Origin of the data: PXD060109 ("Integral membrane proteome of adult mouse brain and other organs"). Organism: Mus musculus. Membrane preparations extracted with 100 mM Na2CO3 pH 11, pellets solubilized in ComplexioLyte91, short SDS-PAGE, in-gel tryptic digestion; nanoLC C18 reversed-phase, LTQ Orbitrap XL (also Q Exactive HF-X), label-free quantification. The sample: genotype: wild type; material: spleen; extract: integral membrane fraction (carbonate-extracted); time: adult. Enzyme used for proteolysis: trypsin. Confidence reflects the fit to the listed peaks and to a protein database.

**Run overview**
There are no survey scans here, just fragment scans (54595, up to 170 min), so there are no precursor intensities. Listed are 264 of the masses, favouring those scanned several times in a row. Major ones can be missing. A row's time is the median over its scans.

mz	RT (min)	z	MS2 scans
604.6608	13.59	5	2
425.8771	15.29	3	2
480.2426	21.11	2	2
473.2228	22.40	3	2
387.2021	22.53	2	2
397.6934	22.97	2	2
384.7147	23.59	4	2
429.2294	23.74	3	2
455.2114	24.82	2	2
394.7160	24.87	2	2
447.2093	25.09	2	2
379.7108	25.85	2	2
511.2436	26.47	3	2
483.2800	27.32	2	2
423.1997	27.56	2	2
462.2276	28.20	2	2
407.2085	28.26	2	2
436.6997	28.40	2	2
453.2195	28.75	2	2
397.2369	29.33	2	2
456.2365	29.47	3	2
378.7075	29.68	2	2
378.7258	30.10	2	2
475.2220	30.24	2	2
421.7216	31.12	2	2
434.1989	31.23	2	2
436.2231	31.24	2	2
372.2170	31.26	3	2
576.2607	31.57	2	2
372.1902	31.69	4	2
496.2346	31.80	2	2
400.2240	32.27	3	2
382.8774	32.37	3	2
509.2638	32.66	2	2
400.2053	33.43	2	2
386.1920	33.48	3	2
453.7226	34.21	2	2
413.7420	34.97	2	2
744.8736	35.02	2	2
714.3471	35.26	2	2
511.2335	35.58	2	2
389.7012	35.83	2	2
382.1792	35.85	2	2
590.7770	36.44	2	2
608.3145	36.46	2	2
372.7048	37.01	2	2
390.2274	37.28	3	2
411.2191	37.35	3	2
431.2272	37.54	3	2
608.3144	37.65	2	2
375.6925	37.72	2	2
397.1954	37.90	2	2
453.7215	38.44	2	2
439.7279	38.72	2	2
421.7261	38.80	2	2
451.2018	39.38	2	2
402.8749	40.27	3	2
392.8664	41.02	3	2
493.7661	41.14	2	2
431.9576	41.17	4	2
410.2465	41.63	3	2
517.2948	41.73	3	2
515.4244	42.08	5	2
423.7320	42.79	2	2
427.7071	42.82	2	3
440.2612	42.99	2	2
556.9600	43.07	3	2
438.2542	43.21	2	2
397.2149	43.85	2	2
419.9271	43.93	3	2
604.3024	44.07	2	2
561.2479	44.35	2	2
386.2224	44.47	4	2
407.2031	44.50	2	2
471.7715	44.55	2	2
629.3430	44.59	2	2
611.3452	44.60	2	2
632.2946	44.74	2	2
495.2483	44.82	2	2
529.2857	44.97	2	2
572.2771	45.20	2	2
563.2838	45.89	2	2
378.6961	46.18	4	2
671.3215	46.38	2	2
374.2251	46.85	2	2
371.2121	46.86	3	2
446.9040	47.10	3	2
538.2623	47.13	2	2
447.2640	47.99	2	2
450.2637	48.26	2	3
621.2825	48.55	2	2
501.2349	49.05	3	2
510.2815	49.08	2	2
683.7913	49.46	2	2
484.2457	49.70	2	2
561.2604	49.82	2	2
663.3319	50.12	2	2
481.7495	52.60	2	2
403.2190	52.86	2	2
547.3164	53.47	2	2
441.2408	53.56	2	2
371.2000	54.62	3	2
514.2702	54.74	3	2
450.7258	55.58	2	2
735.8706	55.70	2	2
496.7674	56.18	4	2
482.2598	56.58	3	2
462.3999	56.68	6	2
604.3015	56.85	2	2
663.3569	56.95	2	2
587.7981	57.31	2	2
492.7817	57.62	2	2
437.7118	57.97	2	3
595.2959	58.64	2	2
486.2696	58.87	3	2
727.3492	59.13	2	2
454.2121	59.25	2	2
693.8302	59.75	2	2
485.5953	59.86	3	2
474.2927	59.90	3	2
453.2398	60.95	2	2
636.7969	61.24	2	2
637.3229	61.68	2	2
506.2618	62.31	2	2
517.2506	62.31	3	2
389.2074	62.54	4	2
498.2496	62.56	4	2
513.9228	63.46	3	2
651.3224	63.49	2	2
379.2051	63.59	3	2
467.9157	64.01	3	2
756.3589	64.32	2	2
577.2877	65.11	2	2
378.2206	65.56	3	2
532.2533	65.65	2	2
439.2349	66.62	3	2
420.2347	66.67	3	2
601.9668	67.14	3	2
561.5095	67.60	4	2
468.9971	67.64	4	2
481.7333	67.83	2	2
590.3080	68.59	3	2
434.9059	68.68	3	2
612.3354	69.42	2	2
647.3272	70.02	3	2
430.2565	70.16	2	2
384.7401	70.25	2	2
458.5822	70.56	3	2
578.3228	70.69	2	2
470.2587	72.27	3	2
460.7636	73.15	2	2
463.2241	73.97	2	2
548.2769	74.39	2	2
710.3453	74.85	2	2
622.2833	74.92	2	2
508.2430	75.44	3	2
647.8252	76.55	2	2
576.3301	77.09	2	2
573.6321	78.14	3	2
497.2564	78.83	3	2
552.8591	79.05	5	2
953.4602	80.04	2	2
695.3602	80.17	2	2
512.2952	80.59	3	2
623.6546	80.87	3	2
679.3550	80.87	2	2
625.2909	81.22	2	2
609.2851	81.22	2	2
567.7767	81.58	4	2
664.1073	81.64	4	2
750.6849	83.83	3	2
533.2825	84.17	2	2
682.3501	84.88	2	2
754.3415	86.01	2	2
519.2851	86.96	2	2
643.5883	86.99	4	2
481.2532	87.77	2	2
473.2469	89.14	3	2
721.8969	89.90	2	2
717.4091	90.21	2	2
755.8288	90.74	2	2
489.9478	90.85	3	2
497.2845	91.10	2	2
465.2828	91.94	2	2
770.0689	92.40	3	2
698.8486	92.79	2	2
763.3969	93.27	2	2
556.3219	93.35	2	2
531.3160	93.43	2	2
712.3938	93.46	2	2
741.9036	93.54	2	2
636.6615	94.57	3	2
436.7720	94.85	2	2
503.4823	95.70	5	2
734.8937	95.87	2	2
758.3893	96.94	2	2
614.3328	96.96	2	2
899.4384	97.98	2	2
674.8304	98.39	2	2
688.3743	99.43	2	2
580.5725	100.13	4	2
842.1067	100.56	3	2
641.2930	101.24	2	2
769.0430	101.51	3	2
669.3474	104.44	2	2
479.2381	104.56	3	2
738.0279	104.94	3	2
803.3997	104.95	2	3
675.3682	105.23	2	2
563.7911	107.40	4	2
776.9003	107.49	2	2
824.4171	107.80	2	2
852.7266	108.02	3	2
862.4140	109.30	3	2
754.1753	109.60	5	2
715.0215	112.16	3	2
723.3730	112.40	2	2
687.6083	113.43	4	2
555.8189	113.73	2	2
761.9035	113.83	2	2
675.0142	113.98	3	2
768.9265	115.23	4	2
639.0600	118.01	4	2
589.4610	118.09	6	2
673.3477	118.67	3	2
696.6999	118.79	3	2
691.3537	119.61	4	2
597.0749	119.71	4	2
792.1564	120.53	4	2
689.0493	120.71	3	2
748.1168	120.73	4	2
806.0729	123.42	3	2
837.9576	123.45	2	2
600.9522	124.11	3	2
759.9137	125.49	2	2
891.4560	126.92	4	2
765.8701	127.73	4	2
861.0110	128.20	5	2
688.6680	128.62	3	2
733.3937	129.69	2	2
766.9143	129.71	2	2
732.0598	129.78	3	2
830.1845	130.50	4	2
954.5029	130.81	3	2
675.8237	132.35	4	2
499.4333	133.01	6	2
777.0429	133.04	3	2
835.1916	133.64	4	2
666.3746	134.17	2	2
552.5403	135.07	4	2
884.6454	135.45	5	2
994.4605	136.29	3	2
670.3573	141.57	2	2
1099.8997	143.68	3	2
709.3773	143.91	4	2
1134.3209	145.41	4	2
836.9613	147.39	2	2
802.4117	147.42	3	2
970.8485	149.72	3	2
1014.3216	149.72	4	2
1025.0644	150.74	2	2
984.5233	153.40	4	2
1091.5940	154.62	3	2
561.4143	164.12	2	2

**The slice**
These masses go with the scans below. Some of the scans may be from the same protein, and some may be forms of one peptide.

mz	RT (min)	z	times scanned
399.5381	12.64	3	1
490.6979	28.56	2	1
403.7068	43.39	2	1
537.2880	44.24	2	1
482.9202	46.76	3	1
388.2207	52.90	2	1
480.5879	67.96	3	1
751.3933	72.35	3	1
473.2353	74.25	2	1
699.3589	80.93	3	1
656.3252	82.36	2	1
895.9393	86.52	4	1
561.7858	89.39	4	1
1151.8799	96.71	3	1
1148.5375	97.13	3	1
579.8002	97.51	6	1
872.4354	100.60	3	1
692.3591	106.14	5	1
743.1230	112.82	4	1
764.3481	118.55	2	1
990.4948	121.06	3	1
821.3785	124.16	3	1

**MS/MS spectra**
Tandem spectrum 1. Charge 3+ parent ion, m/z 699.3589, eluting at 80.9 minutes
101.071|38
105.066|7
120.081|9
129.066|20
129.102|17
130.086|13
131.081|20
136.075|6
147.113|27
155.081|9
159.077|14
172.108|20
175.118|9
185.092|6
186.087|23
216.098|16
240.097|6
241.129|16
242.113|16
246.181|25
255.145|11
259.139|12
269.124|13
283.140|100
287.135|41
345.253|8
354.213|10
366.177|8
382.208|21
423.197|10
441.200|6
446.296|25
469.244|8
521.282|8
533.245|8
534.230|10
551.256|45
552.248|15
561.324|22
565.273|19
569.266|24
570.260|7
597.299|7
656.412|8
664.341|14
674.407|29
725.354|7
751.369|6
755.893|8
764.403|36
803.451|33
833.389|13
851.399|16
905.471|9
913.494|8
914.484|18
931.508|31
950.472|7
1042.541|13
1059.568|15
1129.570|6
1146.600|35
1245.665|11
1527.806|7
Best hit: GAGTPGQPGQVSQQELDTVVK
Est. probability: 99%
From: Protein ERGIC-53 (Lman1, Q9D0F3)
Ion assignments: 101.071 = a2, 129.066 = b2, 129.102 = y1-H2O, 130.086 = y1-NH3, 131.081 = internal-GT-CO, 147.113 = y1, 155.081 = internal-PG, 159.077 = internal-GT, 186.087 = b3, 216.098 = internal-SQ, 246.181 = y2, 259.139 = a4, 269.124 = b4-H2O, 283.140 = internal-PGQ, 287.135 = b4, 345.253 = y3, 366.177 = b5-H2O, 382.208 = internal-PGQV, 423.197 = b6-H2O, 446.296 = y4, 469.244 = internal-PGQVS, 521.282 = y9-H2O(2+), 551.256 = b7-H2O, 561.324 = y5, 565.273 = internal-PGQPGQ, 569.266 = b7, 597.299 = internal-PGQVSQ, 674.407 = y6, 755.893 = y14-NH3(2+), 764.403 = y14(2+), 803.451 = y7, 833.389 = b10-H2O, 851.399 = b10, 905.471 = y17(2+), 913.494 = y8-H2O, 914.484 = y8-NH3, 931.508 = y8, 950.472 = b11, 1042.541 = y9-NH3, 1059.568 = y9, 1129.570 = y10-NH3, 1146.600 = y10, 1245.665 = y11, 1527.806 = y14

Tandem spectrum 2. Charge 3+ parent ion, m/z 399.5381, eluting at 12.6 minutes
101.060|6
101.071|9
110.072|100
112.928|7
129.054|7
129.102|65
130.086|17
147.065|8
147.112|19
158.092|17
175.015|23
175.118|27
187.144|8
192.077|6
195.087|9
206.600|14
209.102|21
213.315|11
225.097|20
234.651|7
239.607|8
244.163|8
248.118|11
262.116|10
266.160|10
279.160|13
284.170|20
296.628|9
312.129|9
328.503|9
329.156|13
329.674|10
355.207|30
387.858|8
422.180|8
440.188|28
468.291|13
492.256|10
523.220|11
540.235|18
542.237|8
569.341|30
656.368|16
Best hit: HSSQTSTLAHK
Est. probability: 99%
From: Cyclin-T1 (Ccnt1, Q9QWV9)
Ion assignments: 101.071 = imm Q, 110.072 = imm H, 129.102 = y1-H2O, 130.086 = y1-NH3, 147.112 = y1, 209.102 = internal-AH, 225.097 = b2, 234.651 = y4(2+), 262.116 = b5-H2O(2+), 266.160 = y2-H2O, 284.170 = y2, 312.129 = b3, 355.207 = y3, 422.180 = b4-H2O, 440.188 = b4, 468.291 = y4, 523.220 = b5-H2O, 569.341 = y5, 656.368 = y6

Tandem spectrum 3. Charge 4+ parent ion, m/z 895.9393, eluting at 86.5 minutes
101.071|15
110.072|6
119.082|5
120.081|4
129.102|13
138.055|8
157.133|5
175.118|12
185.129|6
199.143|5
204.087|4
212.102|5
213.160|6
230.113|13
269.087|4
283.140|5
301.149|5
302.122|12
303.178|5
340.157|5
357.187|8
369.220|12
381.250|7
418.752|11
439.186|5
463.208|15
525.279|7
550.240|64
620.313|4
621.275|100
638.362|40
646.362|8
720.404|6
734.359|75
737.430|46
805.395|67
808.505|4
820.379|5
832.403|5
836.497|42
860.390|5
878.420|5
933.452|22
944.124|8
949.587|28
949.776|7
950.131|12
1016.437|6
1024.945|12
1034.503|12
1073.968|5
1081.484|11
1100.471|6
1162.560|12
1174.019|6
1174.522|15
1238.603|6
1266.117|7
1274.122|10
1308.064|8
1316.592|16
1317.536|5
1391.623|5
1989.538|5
Best hit: KNNPAIVVIGNNGQINYDHQNDGATQALASC(+57.02)QR
Est. probability: 99%
From: Protein ERGIC-53 (Lman1, Q9D0F3)
Ion assignments: 101.071 = imm Q, 110.072 = imm H, 157.133 = internal-AI-CO, 175.118 = y1, 185.129 = internal-AI, 199.143 = internal-VV, 212.102 = internal-NP, 213.160 = internal-IV, 230.113 = internal-TQ, 283.140 = internal-NPA, 301.149 = internal-ATQ, 303.178 = y2, 340.157 = b3-NH3, 357.187 = b3, 369.220 = b7(2+), 381.250 = internal-PAIV, 418.752 = b8(2+), 463.208 = y3, 525.279 = b5, 550.240 = y4, 621.275 = y5, 638.362 = b6, 646.362 = b13(2+), 720.404 = b7-NH3, 734.359 = y6, 737.430 = b7, 805.395 = y7, 808.505 = a8, 836.497 = b8, 933.452 = y8, 949.587 = b9, 1016.437 = y18-NH3(2+), 1024.945 = y18(2+), 1034.503 = y9, 1081.484 = y19(2+), 1162.560 = y11, 1174.019 = y21(2+), 1174.522 = y21(2+) isotope, 1238.603 = b23(2+), 1274.122 = b24(2+), 1308.064 = y24-NH3(2+), 1316.592 = y24(2+), 1391.623 = y13

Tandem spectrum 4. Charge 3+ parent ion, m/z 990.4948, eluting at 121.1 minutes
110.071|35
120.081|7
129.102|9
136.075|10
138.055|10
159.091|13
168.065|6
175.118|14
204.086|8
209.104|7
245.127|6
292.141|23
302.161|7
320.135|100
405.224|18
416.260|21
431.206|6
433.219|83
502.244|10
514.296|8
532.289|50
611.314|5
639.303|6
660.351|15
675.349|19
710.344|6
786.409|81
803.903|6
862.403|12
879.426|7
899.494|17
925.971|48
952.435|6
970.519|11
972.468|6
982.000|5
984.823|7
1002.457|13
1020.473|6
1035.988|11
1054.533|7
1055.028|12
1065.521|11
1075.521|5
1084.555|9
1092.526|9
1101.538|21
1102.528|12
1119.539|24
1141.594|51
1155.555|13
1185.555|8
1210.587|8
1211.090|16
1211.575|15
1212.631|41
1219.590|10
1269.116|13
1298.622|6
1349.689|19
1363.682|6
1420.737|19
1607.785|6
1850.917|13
Best hit: (+27.99)-GPHLVQSDGTVPFWAHAGNAIPSADQIR
Est. probability: 85%
From: Protein ERGIC-53 (Lman1, Q9D0F3)
Ion assignments: 110.071 = imm H, 120.081 = imm F, 159.091 = imm W, 175.118 = y1, 209.104 = internal-AH, 245.127 = internal-PF, 292.141 = a3, 320.135 = b3, 405.224 = a4, 416.260 = y3, 431.206 = internal-PFW, 433.219 = b4, 502.244 = internal-PFWA, 532.289 = b5, 639.303 = internal-PFWAH, 660.351 = b6, 675.349 = y13(2+), 710.344 = internal-PFWAHA, 786.409 = y7, 803.903 = y15(2+), 862.403 = b8, 879.426 = b16(2+), 899.494 = y8, 925.971 = y17(2+), 970.519 = y9, 984.823 = parent-NH3(3+), 1002.457 = b10-H2O, 1020.473 = b10, 1035.988 = b20(2+), 1054.533 = y20(2+), 1055.028 = y20(2+) isotope, 1092.526 = b21(2+), 1101.538 = b11-H2O, 1102.528 = b11-NH3, 1119.539 = b11, 1141.594 = y11, 1155.555 = y22(2+), 1210.587 = y23-H2O(2+), 1211.090 = b24-H2O(2+), 1211.575 = b24-NH3(2+), 1212.631 = y12, 1219.590 = y23(2+), 1269.116 = y24(2+), 1349.689 = y13, 1420.737 = y14, 1850.917 = y17

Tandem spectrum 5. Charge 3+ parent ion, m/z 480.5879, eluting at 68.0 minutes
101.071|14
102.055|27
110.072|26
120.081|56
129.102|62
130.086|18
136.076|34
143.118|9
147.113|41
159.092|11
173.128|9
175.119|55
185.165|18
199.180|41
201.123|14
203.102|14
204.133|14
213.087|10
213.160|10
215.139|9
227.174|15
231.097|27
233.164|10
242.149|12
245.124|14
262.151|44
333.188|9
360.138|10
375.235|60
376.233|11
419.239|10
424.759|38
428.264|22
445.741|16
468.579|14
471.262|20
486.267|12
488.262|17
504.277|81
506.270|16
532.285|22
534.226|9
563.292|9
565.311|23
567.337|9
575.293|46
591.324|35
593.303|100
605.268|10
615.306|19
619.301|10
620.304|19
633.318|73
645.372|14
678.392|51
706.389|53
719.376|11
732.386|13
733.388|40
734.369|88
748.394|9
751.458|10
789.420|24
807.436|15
Best hit: RYVSSLTEEISR
Est. probability: 99%
From: Protein ERGIC-53 (Lman1, Q9D0F3)
Ion assignments: 102.055 = imm E, 136.076 = imm Y, 173.128 = internal-SL-CO, 175.119 = y1, 201.123 = internal-SL, 203.102 = internal-TE-CO, 213.087 = internal-TE-H2O, 215.139 = internal-LT, 231.097 = internal-TE, 245.124 = y2-NH3, 262.151 = y2, 360.138 = internal-TEE, 375.235 = y3, 419.239 = b3, 486.267 = y4-H2O, 488.262 = b4-H2O, 504.277 = y4, 506.270 = b4, 565.311 = a5, 575.293 = b5-H2O, 593.303 = b5, 615.306 = y5-H2O, 633.318 = y5, 678.392 = a6, 706.389 = b6, 734.369 = y6, 789.420 = b7-H2O, 807.436 = b7

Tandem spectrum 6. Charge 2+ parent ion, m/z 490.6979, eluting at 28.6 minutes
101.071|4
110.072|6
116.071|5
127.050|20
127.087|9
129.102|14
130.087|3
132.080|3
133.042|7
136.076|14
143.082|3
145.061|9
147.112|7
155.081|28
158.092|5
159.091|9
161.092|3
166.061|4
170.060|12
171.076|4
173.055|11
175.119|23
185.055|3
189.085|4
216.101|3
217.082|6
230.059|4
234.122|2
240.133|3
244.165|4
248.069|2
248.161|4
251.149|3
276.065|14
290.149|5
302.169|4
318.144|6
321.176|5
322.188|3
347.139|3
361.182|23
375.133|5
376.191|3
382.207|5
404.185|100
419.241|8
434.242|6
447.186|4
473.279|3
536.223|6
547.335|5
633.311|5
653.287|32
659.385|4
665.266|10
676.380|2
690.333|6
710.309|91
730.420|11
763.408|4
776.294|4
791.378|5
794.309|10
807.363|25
Best hit: WEEC(+57.02)SNR
Est. probability: 90%
From: Starch-binding domain-containing protein 1 (Stbd1, Q8C7E7)
Ion assignments: 133.042 = imm C(cam), 158.092 = y1-NH3, 159.091 = imm W, 175.119 = y1, 376.191 = y3, 536.223 = y4, 665.266 = y5, 776.294 = y6-H2O, 794.309 = y6
Likely co-fragmented peptide: GDPGYEGER, 2+, precursor 490.21. Ions: 173.055 = b2, 361.182 = y3, 653.287 = y5, 710.309 = y6, 807.363 = y7

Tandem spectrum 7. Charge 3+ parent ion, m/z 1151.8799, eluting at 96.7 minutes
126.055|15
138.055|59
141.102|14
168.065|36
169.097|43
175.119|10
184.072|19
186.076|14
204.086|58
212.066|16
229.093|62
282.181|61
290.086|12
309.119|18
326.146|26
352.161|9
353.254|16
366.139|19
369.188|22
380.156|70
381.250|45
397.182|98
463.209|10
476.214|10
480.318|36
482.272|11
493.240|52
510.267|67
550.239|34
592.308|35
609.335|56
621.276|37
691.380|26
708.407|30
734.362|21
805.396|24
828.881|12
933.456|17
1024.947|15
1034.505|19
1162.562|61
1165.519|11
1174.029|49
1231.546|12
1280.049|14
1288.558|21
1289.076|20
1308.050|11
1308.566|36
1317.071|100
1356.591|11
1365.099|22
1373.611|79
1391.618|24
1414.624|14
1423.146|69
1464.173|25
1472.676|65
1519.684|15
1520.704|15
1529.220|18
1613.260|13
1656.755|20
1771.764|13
Relative to scan 3, the neutral mass is about 127.11 Da lighter. Recurring here: scan 3's y6, y7, y8, y9, y11, y13, y18(2+) and y21(2+).
Best hit: NNPAIVVIGNN(+0.98)GQINYDHQNDGATQALASC(+57.02)QR
Est. probability: 95%
From: Protein ERGIC-53 (Lman1, Q9D0F3)
Ion assignments: 141.102 = internal-PA-CO, 169.097 = internal-PA, 175.119 = y1, 212.066 = b2-NH3, 229.093 = b2, 282.181 = internal-PAI, 309.119 = b3-NH3, 326.146 = b3, 369.188 = a4, 380.156 = b4-NH3, 381.250 = internal-PAIV, 397.182 = b4, 463.209 = y3, 480.318 = internal-PAIVV, 482.272 = a5, 493.240 = b5-NH3, 510.267 = b5, 550.239 = y4, 592.308 = b6-NH3, 609.335 = b6, 621.276 = y5, 691.380 = b7-NH3, 708.407 = b7, 734.362 = y6, 805.396 = y7, 828.881 = y15(2+), 933.456 = y8, 1024.947 = y18(2+), 1034.505 = y9, 1162.562 = y11, 1165.519 = y21-NH3(2+), 1174.029 = y21(2+), 1231.546 = y22(2+), 1280.049 = y23-NH3(2+), 1288.558 = y23(2+), 1308.566 = y24-NH3(2+), 1317.071 = y24(2+), 1365.099 = y25-NH3(2+), 1373.611 = y25(2+), 1391.618 = y13, 1414.624 = y26-NH3(2+), 1423.146 = y26(2+), 1464.173 = y27-NH3(2+), 1472.676 = y27(2+), 1519.684 = y14, 1520.704 = y28-NH3(2+), 1529.220 = y28(2+), 1613.260 = y30(2+), 1656.755 = y15, 1771.764 = y16

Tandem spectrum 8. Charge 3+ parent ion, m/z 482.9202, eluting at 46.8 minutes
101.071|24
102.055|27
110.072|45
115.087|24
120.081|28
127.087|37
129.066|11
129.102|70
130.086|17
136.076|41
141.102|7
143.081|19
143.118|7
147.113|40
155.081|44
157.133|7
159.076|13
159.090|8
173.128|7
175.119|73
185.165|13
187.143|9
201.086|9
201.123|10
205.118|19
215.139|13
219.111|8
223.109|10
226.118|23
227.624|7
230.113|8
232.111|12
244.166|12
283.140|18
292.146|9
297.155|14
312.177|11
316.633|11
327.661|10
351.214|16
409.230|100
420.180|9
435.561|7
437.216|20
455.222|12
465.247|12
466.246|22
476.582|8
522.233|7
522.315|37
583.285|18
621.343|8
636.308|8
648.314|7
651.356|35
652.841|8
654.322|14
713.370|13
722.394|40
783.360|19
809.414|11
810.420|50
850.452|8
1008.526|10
Best hit: AAPGAAGTQAELPHR
Est. probability: 99%
From: Protein ERGIC-53 (Lman1, Q9D0F3)
Ion assignments: 101.071 = imm Q, 102.055 = imm E, 110.072 = imm H, 115.087 = a2, 143.081 = b2, 175.119 = y1, 205.118 = y3(2+), 226.118 = internal-APG, 230.113 = internal-AGT, 297.155 = b4, 312.177 = y2, 409.230 = y3, 435.561 = y13(3+), 455.222 = internal-PGAAGT, 522.315 = y4, 651.356 = y5, 652.841 = y13(2+), 722.394 = y6, 850.452 = y7, 1008.526 = y9

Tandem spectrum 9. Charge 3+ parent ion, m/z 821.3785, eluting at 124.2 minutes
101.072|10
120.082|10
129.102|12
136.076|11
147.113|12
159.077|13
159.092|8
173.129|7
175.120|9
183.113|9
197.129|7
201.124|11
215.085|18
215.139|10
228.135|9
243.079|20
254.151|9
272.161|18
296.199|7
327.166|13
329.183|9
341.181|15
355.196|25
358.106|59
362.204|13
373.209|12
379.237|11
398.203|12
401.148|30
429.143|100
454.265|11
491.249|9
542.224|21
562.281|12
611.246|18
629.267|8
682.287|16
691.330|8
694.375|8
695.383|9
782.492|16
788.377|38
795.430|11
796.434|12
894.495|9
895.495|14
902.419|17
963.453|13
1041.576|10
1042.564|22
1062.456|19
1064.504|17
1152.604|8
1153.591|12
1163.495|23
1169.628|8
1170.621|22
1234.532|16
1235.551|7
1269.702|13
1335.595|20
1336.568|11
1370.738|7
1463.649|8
Best hit: unassigned
Several fragments fit a peptide of similar m/z: SALTVQFVTGTFIEK, 2+, precursor 820.95. Ions: 147.113 = y1, 159.077 = b2, 272.161 = b3, 373.209 = b4, 694.375 = y6, 795.430 = y7, 894.495 = y8, 1169.628 = y10

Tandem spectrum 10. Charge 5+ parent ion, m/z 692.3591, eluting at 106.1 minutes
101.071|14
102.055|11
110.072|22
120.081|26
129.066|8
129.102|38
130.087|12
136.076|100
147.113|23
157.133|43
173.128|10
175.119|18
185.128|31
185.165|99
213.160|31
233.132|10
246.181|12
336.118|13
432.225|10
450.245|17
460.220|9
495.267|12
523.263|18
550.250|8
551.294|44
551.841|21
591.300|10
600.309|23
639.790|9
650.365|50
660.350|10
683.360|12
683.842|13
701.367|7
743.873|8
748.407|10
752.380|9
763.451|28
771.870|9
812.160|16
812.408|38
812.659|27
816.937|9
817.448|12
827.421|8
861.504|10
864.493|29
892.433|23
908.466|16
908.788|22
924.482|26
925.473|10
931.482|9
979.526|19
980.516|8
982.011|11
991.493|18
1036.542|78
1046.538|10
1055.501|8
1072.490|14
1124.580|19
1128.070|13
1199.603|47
Best hit: LVSGIQHPGSAGVYETTQHFMDIKEHLHVVK
Est. probability: 90%
From: Protein ERGIC-53 (Lman1, Q9D0F3)
Ion assignments: 101.071 = imm Q, 102.055 = imm E, 110.072 = imm H, 120.081 = imm F, 129.102 = y1-H2O, 130.087 = y1-NH3, 136.076 = imm Y, 147.113 = y1, 173.128 = y3(2+), 185.165 = a2, 213.160 = b2, 246.181 = y2, 450.245 = y11(3+), 551.841 = y9(2+), 748.407 = y12(2+), 752.380 = y18(3+), 816.937 = y13(2+), 861.504 = y7, 908.466 = y24(3+), 931.482 = y15(2+), 982.011 = y16(2+), 1046.538 = y17(2+), 1128.070 = y18(2+)

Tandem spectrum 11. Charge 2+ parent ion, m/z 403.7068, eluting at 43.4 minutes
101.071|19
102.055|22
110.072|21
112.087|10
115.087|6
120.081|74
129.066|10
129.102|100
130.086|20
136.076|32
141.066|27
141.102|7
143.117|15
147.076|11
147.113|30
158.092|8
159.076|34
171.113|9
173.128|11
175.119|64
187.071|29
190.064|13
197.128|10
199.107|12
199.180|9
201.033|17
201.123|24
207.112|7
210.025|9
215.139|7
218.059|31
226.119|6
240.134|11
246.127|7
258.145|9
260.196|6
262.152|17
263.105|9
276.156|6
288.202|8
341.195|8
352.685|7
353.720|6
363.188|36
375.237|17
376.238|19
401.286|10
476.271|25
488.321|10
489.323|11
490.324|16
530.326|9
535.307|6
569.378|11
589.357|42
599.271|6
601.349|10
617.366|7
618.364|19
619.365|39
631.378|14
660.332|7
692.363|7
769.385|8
Best hit: GC(+57.02)LLSEK
Est. probability: 99%
From: DNA dC->dU-editing enzyme APOBEC-3 (Apobec3, Q99J72)
Ion assignments: 102.055 = imm E, 129.102 = y1-H2O, 130.086 = y1-NH3, 147.113 = y1, 190.064 = a2, 218.059 = b2, 258.145 = y2-H2O, 276.156 = y2, 363.188 = y3, 476.271 = y4, 589.357 = y5

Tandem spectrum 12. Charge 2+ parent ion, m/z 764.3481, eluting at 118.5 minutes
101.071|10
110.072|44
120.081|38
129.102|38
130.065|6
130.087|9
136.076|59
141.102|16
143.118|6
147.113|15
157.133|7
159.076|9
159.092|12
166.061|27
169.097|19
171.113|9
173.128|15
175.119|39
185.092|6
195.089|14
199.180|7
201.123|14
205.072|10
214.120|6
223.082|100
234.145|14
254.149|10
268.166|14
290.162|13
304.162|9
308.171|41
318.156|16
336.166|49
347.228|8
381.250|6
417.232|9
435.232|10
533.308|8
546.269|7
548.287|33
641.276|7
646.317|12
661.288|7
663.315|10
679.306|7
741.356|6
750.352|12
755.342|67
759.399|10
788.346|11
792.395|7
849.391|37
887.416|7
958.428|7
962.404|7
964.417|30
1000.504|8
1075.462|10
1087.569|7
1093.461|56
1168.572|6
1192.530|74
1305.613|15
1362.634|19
Best hit: (+27.99)-HGIVEDWDLMER
Est. probability: 90%
From: Actin-related protein 3 (Actr3, Q99JY9) (or a close relative)
Ion assignments: 110.072 = imm H, 143.118 = internal-GI-CO, 159.092 = imm W, 166.061 = b1, 171.113 = internal-GI, 175.119 = y1, 195.089 = a2, 205.072 = b2-H2O, 223.082 = b2, 304.162 = y2, 308.171 = a3, 318.156 = b3-H2O, 336.166 = b3, 435.232 = b4, 546.269 = b5-H2O, 548.287 = y4, 661.288 = b6-H2O, 663.315 = y5, 679.306 = b6, 755.342 = parent-H2O(2+), 849.391 = y6, 962.404 = b8-H2O, 964.417 = y7, 1093.461 = y8, 1192.530 = y9, 1305.613 = y10, 1362.634 = y11

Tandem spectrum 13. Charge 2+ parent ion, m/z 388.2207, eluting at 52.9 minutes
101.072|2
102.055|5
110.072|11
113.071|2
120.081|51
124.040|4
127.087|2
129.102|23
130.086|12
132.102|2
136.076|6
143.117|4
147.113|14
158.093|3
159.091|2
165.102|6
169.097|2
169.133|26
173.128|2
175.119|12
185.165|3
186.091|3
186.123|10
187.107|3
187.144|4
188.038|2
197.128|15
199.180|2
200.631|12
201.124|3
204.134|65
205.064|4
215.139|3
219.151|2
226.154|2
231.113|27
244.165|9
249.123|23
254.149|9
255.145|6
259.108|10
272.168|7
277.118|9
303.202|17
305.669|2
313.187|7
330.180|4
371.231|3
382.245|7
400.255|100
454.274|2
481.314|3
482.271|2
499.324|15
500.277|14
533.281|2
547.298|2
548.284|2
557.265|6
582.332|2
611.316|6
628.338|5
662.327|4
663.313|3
Best hit: EFVPVGK
Est. probability: 98%
From: Starch-binding domain-containing protein 1 (Stbd1, Q8C7E7)
Ion assignments: 102.055 = a1, 120.081 = imm F, 129.102 = y1-H2O, 130.086 = y1-NH3, 147.113 = y1, 169.133 = internal-VP-CO, 186.123 = y2-H2O, 187.107 = y2-NH3, 197.128 = internal-VP, 200.631 = y4(2+), 204.134 = y2, 249.123 = a2, 254.149 = internal-PVG, 259.108 = b2-H2O, 277.118 = b2, 303.202 = y3, 382.245 = y4-H2O, 400.255 = y4, 499.324 = y5, 611.316 = b6-H2O

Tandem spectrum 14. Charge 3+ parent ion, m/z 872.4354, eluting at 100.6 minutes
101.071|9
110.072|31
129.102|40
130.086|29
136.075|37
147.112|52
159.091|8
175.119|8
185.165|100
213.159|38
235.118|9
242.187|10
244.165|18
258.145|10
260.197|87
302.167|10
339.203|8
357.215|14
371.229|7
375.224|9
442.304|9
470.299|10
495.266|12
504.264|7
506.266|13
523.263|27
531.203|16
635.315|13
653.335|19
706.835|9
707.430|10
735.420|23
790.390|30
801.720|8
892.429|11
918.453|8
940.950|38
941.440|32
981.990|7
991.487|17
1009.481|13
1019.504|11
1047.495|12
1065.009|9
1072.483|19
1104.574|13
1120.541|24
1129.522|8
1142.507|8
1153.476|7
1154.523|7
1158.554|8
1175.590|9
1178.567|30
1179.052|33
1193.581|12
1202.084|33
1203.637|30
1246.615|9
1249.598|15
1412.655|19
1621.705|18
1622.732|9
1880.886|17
Against scan 10, the neutral mass is about 842.47 Da lighter. Shared peaks include that scan's b2 and y1. Moved by the same mass, divided by the ion's charge: scan 10's y18(2+) to 706.835 (y11(2+) here).
Best hit: LVSGIQHPGSAGVYETTQHFMDIK
Est. probability: 99%
From: Protein ERGIC-53 (Lman1, Q9D0F3)
Ion assignments: 101.071 = imm Q, 110.072 = imm H, 129.102 = y1-H2O, 130.086 = y1-NH3, 136.075 = imm Y, 147.112 = y1, 185.165 = a2, 213.159 = b2, 235.118 = internal-HP, 242.187 = y2-H2O, 258.145 = internal-SGI, 260.197 = y2, 339.203 = b4-H2O, 357.215 = b4, 375.224 = y3, 442.304 = a5, 470.299 = b5, 506.266 = y4, 531.203 = internal-HFMD, 635.315 = y5-H2O, 653.335 = y5, 706.835 = y11(2+), 735.420 = b7, 790.390 = y6, 801.720 = y22(3+), 892.429 = y16(2+), 918.453 = y7, 940.950 = y17(2+), 981.990 = b19(2+), 1009.481 = y18(2+), 1019.504 = y8, 1065.009 = y19-NH3(2+), 1104.574 = b12, 1120.541 = y9, 1158.554 = y21(2+), 1178.567 = b22(2+), 1193.581 = y22-NH3(2+), 1202.084 = y22(2+), 1203.637 = b13, 1249.598 = y10, 1412.655 = y11, 1622.732 = y14-NH3, 1880.886 = y17

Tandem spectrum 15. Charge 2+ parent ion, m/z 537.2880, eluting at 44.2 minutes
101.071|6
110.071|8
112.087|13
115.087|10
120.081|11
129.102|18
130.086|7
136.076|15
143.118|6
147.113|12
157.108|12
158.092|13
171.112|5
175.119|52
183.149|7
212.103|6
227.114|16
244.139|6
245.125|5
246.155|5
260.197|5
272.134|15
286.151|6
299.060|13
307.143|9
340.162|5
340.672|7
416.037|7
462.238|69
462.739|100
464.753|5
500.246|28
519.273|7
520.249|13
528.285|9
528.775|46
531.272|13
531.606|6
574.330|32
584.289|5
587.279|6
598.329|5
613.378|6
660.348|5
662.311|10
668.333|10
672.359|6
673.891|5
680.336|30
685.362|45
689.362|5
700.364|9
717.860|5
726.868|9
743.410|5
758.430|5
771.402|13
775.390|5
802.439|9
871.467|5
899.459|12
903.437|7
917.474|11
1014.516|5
Best hit: RDIDSLAQR
Est. probability: 99%
From: Protein ERGIC-53 (Lman1, Q9D0F3)
Ion assignments: 101.071 = imm Q, 112.087 = imm R-NH3, 157.108 = y1-H2O, 158.092 = y1-NH3, 175.119 = y1, 244.139 = a2, 272.134 = b2, 286.151 = y2-NH3, 500.246 = b4, 528.285 = parent-H2O(2+), 528.775 = parent-NH3(2+), 574.330 = y5, 587.279 = b5, 689.362 = y6, 700.364 = b6, 743.410 = a7, 771.402 = b7, 802.439 = y7, 871.467 = a8, 899.459 = b8, 917.474 = y8

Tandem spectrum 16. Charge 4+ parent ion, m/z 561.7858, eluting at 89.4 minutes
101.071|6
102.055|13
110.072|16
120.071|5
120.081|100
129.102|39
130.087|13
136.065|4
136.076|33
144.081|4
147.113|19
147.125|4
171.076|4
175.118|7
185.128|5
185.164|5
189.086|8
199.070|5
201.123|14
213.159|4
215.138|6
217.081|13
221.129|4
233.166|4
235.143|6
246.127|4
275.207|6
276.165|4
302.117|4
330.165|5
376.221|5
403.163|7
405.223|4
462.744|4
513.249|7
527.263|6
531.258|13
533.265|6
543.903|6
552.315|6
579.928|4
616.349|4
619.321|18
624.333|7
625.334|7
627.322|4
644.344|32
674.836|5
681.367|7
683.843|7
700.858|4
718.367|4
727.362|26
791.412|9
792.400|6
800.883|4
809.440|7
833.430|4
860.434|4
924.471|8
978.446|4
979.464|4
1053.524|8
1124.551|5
Best hit: none found

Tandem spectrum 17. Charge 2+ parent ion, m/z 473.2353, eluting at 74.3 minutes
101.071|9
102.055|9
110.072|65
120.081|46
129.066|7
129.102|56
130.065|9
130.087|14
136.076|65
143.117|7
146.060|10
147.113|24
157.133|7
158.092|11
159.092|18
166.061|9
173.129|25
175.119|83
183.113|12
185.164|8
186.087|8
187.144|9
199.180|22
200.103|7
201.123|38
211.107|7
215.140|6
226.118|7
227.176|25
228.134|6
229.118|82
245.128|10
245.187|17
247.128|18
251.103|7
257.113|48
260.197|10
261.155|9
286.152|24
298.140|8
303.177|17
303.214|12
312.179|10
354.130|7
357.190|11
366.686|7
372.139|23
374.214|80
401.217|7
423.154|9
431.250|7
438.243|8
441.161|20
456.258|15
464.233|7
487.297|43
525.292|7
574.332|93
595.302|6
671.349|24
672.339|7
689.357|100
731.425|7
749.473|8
Compared with scan 15, this peptide measures about 128.11 Da lighter. Shared peaks include scan 15's y1, y5 and y6. Moved by the same mass: that scan's b4 to 372.139 (b3 here).
Best hit: (+27.99)-DIDSLAQR
Est. probability: 85%
From: Protein ERGIC-53 (Lman1, Q9D0F3)
Ion assignments: 101.071 = imm Q, 158.092 = y1-NH3, 173.129 = internal-SL-CO, 175.119 = y1, 183.113 = internal-SL-H2O, 200.103 = internal-AQ, 201.123 = internal-SL, 229.118 = a2, 257.113 = b2, 286.152 = y2-NH3, 303.177 = y2, 354.130 = b3-H2O, 357.190 = y3-NH3, 372.139 = b3, 374.214 = y3, 441.161 = b4-H2O, 464.233 = parent-H2O(2+), 487.297 = y4, 574.332 = y5, 671.349 = y6-H2O, 689.357 = y6

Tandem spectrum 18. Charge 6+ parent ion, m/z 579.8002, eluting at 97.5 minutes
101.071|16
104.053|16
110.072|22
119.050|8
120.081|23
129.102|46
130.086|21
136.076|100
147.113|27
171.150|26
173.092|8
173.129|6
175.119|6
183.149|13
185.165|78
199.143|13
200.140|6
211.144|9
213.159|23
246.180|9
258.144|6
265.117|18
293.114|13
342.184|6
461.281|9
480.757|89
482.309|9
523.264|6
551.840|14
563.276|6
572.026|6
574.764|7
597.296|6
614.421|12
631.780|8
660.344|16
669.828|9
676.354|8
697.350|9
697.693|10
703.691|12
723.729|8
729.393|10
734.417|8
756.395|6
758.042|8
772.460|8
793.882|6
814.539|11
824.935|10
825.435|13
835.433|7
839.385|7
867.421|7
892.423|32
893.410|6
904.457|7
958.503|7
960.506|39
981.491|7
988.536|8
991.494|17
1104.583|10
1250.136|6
Compared with scan 10, this peptide measures about 16.00 Da heavier. The peaks in common include that scan's b2, y1, y2, y3(2+) and y9(2+). Moved by the same mass, divided by the ion's charge: scan 10's y13(2+) to 824.935.
Best hit: LVSGIQHPGSAGVYETTQHFM(+15.99)DIKEHLHVVK
Est. probability: 90%
From: Protein ERGIC-53 (Lman1, Q9D0F3)
Ion assignments: 101.071 = imm Q, 104.053 = imm M, 110.072 = imm H, 120.081 = imm F, 129.102 = y1-H2O, 130.086 = y1-NH3, 136.076 = imm Y, 147.113 = y1, 171.150 = internal-VV-CO, 173.129 = y3(2+), 185.165 = a2, 199.143 = internal-VV, 213.159 = b2, 246.180 = y2, 258.144 = internal-KE, 265.117 = internal-YE-CO, 293.114 = internal-YE, 482.309 = y4, 551.840 = y9(2+), 660.344 = y16(3+), 824.935 = y13(2+), 825.435 = y13(2+) isotope, 904.457 = b18-H2O(2+), 958.503 = b10-H2O, 981.491 = y16-NH3(2+), 1104.583 = b12

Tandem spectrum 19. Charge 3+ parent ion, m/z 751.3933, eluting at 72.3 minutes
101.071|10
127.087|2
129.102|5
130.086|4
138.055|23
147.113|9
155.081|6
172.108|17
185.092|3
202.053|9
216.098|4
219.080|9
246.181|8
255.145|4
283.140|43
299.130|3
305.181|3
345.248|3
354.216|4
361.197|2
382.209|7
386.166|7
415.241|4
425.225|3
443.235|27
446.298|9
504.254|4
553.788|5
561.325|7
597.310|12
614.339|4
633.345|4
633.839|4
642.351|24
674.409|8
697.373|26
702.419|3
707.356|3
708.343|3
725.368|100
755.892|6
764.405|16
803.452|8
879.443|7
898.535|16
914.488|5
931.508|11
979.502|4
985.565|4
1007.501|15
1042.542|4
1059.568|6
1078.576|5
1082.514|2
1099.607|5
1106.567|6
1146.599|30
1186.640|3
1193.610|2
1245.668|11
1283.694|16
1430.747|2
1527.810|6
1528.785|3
Compared with scan 1, this peptide measures about 156.10 Da heavier. Shared peaks include scan 1's y6, y7, y8, y9, y10, y11, y14 and y14(2+). Moved by the same mass: that scan's b4 to 443.235 (b5 here), b7 to 725.368 (b8 here), b10 to 1007.501 (b11 here), b11 to 1106.567 (b12 here).
Best hit: RGAGTPGQPGQVSQQELDTVVK
Est. probability: 99%
From: Protein ERGIC-53 (Lman1, Q9D0F3)
Ion assignments: 101.071 = imm Q, 127.087 = internal-PG-CO, 129.102 = y1-H2O, 130.086 = y1-NH3, 147.113 = y1, 155.081 = internal-PG, 216.098 = internal-SQ, 246.181 = y2, 283.140 = internal-PGQ, 345.248 = y3, 382.209 = internal-PGQV, 386.166 = internal-QQE, 415.241 = a5, 425.225 = b5-H2O, 443.235 = b5, 446.298 = y4, 504.254 = b11(2+), 553.788 = b12(2+), 561.325 = y5, 597.310 = b7, 674.409 = y6, 697.373 = a8, 707.356 = b8-H2O, 708.343 = b8-NH3, 725.368 = b8, 755.892 = y14-NH3(2+), 764.405 = y14(2+), 803.452 = y7, 879.443 = b10, 914.488 = y8-NH3, 931.508 = y8, 979.502 = a11, 1007.501 = b11, 1042.542 = y9-NH3, 1059.568 = y9, 1078.576 = a12, 1106.567 = b12, 1146.599 = y10, 1193.610 = b13, 1245.668 = y11, 1430.747 = y13, 1527.810 = y14

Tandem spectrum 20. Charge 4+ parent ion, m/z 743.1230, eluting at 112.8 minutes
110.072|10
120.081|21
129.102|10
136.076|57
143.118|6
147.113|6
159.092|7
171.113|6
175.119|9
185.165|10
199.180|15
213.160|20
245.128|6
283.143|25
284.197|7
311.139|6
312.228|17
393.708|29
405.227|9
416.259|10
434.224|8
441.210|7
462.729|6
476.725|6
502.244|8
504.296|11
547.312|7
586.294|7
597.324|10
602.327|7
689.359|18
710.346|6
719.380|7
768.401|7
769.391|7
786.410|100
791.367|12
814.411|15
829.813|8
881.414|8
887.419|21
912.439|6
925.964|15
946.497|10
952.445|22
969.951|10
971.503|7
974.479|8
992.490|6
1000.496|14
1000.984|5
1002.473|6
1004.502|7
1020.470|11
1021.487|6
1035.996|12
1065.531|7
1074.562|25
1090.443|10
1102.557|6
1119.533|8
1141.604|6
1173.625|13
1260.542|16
Best hit: GPHLVQSDGT(+27.99)VPFWAHAGNAIPSADQIR
Est. probability: 30%
Other candidates: GPHLVQS(+27.99)DGTVPFWAHAGNAIPSADQIR, probability 10%
Same sequence; the site is what is uncertain.
From: Protein ERGIC-53 (Lman1, Q9D0F3), if the peptide is right
Ion assignments (first sequence): 110.072 = imm H, 120.081 = imm F, 159.092 = imm W, 175.119 = y1, 393.708 = y7(2+), 405.227 = b4, 416.259 = y3, 502.244 = internal-PFWA, 504.296 = b5, 602.327 = y5, 689.359 = y6, 710.346 = internal-PFWAHA, 719.380 = b7, 768.401 = y7-H2O, 769.391 = y7-NH3, 786.410 = y7, 925.964 = y17(2+), 971.503 = y27(3+), 1002.473 = b10-H2O, 1020.470 = b10, 1035.996 = b20(2+), 1119.533 = b11, 1141.604 = y11

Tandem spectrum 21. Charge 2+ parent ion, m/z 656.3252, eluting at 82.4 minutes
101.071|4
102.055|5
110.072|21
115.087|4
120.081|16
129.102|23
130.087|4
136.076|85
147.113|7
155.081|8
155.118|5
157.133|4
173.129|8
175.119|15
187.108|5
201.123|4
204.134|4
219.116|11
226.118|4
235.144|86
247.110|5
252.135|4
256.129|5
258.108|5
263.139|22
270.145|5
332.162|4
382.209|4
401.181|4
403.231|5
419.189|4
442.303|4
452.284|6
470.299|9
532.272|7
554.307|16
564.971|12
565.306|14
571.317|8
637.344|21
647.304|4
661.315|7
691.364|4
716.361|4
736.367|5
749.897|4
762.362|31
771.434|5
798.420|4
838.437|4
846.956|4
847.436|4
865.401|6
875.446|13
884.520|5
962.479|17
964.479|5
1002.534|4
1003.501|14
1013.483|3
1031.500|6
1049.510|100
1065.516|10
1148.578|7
Best hit: YVSSLTEEIS(+27.99)R
Est. probability: 90%
From: Protein ERGIC-53 (Lman1, Q9D0F3)
Ion assignments: 102.055 = imm E, 136.076 = imm Y, 173.129 = internal-SL-CO, 175.119 = y1, 187.108 = internal-VS, 201.123 = internal-SL, 235.144 = a2, 263.139 = b2, 332.162 = b3-H2O, 403.231 = y3, 419.189 = b4-H2O, 532.272 = y4, 661.315 = y5, 762.362 = y6, 875.446 = y7, 962.479 = y8, 1031.500 = y9-H2O, 1049.510 = y9, 1148.578 = y10

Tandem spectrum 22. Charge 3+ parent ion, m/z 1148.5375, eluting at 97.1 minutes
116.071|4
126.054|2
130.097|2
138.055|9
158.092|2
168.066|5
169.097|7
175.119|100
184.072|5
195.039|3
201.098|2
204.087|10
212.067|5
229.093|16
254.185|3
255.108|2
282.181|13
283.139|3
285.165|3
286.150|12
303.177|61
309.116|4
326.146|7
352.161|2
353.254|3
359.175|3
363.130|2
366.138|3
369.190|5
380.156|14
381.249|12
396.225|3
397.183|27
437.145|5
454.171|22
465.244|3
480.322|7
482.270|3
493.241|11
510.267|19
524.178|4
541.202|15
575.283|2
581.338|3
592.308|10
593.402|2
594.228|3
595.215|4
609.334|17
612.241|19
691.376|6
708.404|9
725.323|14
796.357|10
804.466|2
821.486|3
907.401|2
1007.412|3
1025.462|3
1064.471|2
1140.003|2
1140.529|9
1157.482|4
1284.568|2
Best hit: NNPAIVVIGNNGQINYDHQNDGATQALASC(+47.98)QR
Est. probability: 40%
From: Protein ERGIC-53 (Lman1, Q9D0F3), if the peptide is right
Ion assignments: 158.092 = y1-NH3, 169.097 = internal-PA, 175.119 = y1, 201.098 = a2, 212.067 = b2-NH3, 229.093 = b2, 282.181 = internal-PAI, 283.139 = internal-NPA, 285.165 = y2-H2O, 286.150 = y2-NH3, 303.177 = y2, 309.116 = b3-NH3, 326.146 = b3, 369.190 = a4, 380.156 = b4-NH3, 381.249 = internal-PAIV, 396.225 = internal-NPAI, 397.183 = b4, 437.145 = y3-NH3, 454.171 = y3, 482.270 = a5, 493.241 = b5-NH3, 510.267 = b5, 524.178 = y4-NH3, 541.202 = y4, 581.338 = a6, 592.308 = b6-NH3, 593.402 = internal-PAIVVI, 594.228 = y5-H2O, 595.215 = y5-NH3, 609.334 = b6, 612.241 = y5, 691.376 = b7-NH3, 708.404 = b7, 725.323 = y6, 796.357 = y7, 804.466 = b8-NH3, 821.486 = b8, 907.401 = y8-NH3, 1025.462 = y9

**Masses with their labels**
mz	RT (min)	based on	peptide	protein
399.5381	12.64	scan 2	HSSQTSTLAHK	Ccnt1
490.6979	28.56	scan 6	WEEC(+57.02)SNR	Stbd1
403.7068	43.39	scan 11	GC(+57.02)LLSEK	Apobec3
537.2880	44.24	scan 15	RDIDSLAQR	Lman1
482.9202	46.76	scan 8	AAPGAAGTQAELPHR	Lman1
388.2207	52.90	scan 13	EFVPVGK	Stbd1
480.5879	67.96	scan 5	RYVSSLTEEISR	Lman1
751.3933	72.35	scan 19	RGAGTPGQPGQVSQQELDTVVK	Lman1
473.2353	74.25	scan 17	(+27.99)-DIDSLAQR	Lman1
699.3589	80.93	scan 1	GAGTPGQPGQVSQQELDTVVK	Lman1
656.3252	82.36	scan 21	YVSSLTEEIS(+27.99)R	Lman1
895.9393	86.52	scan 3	KNNPAIVVIGNNGQINYDHQNDGATQALASC(+57.02)QR	Lman1
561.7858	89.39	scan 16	unknown	-
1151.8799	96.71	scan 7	NNPAIVVIGNN(+0.98)GQINYDHQNDGATQALASC(+57.02)QR	Lman1
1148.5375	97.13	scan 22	NNPAIVVIGNNGQINYDHQNDGATQALASC(+47.98)QR (only a guess)	Lman1, if the peptide is right
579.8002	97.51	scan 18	LVSGIQHPGSAGVYETTQHFM(+15.99)DIKEHLHVVK	Lman1
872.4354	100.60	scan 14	LVSGIQHPGSAGVYETTQHFMDIK	Lman1
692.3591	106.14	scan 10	LVSGIQHPGSAGVYETTQHFMDIKEHLHVVK	Lman1
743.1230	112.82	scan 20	GPHLVQSDGT(+27.99)VPFWAHAGNAIPSADQIR (only a guess)	Lman1, if the peptide is right
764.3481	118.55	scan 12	(+27.99)-HGIVEDWDLMER	Actr3 (or a close relative)
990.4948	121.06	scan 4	(+27.99)-GPHLVQSDGTVPFWAHAGNAIPSADQIR	Lman1
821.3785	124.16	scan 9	unknown	-

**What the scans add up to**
- Scans 1, 3, 4, 5, 7, 8, 10, 14, 15, 17, 18, 19 and 21: 12 peptides of Protein ERGIC-53 (Lman1, Q9D0F3). These scans cover residues 38-52, 62-89, 168-200, 369-402 and 424-463 of its 517 residues. Scans 20 and 22 may belong here too.
- Scans 6 and 13: 2 peptides of Starch-binding domain-containing protein 1 (Stbd1, Q8C7E7). These scans cover residues 114-120 and 314-320 of its 338 residues.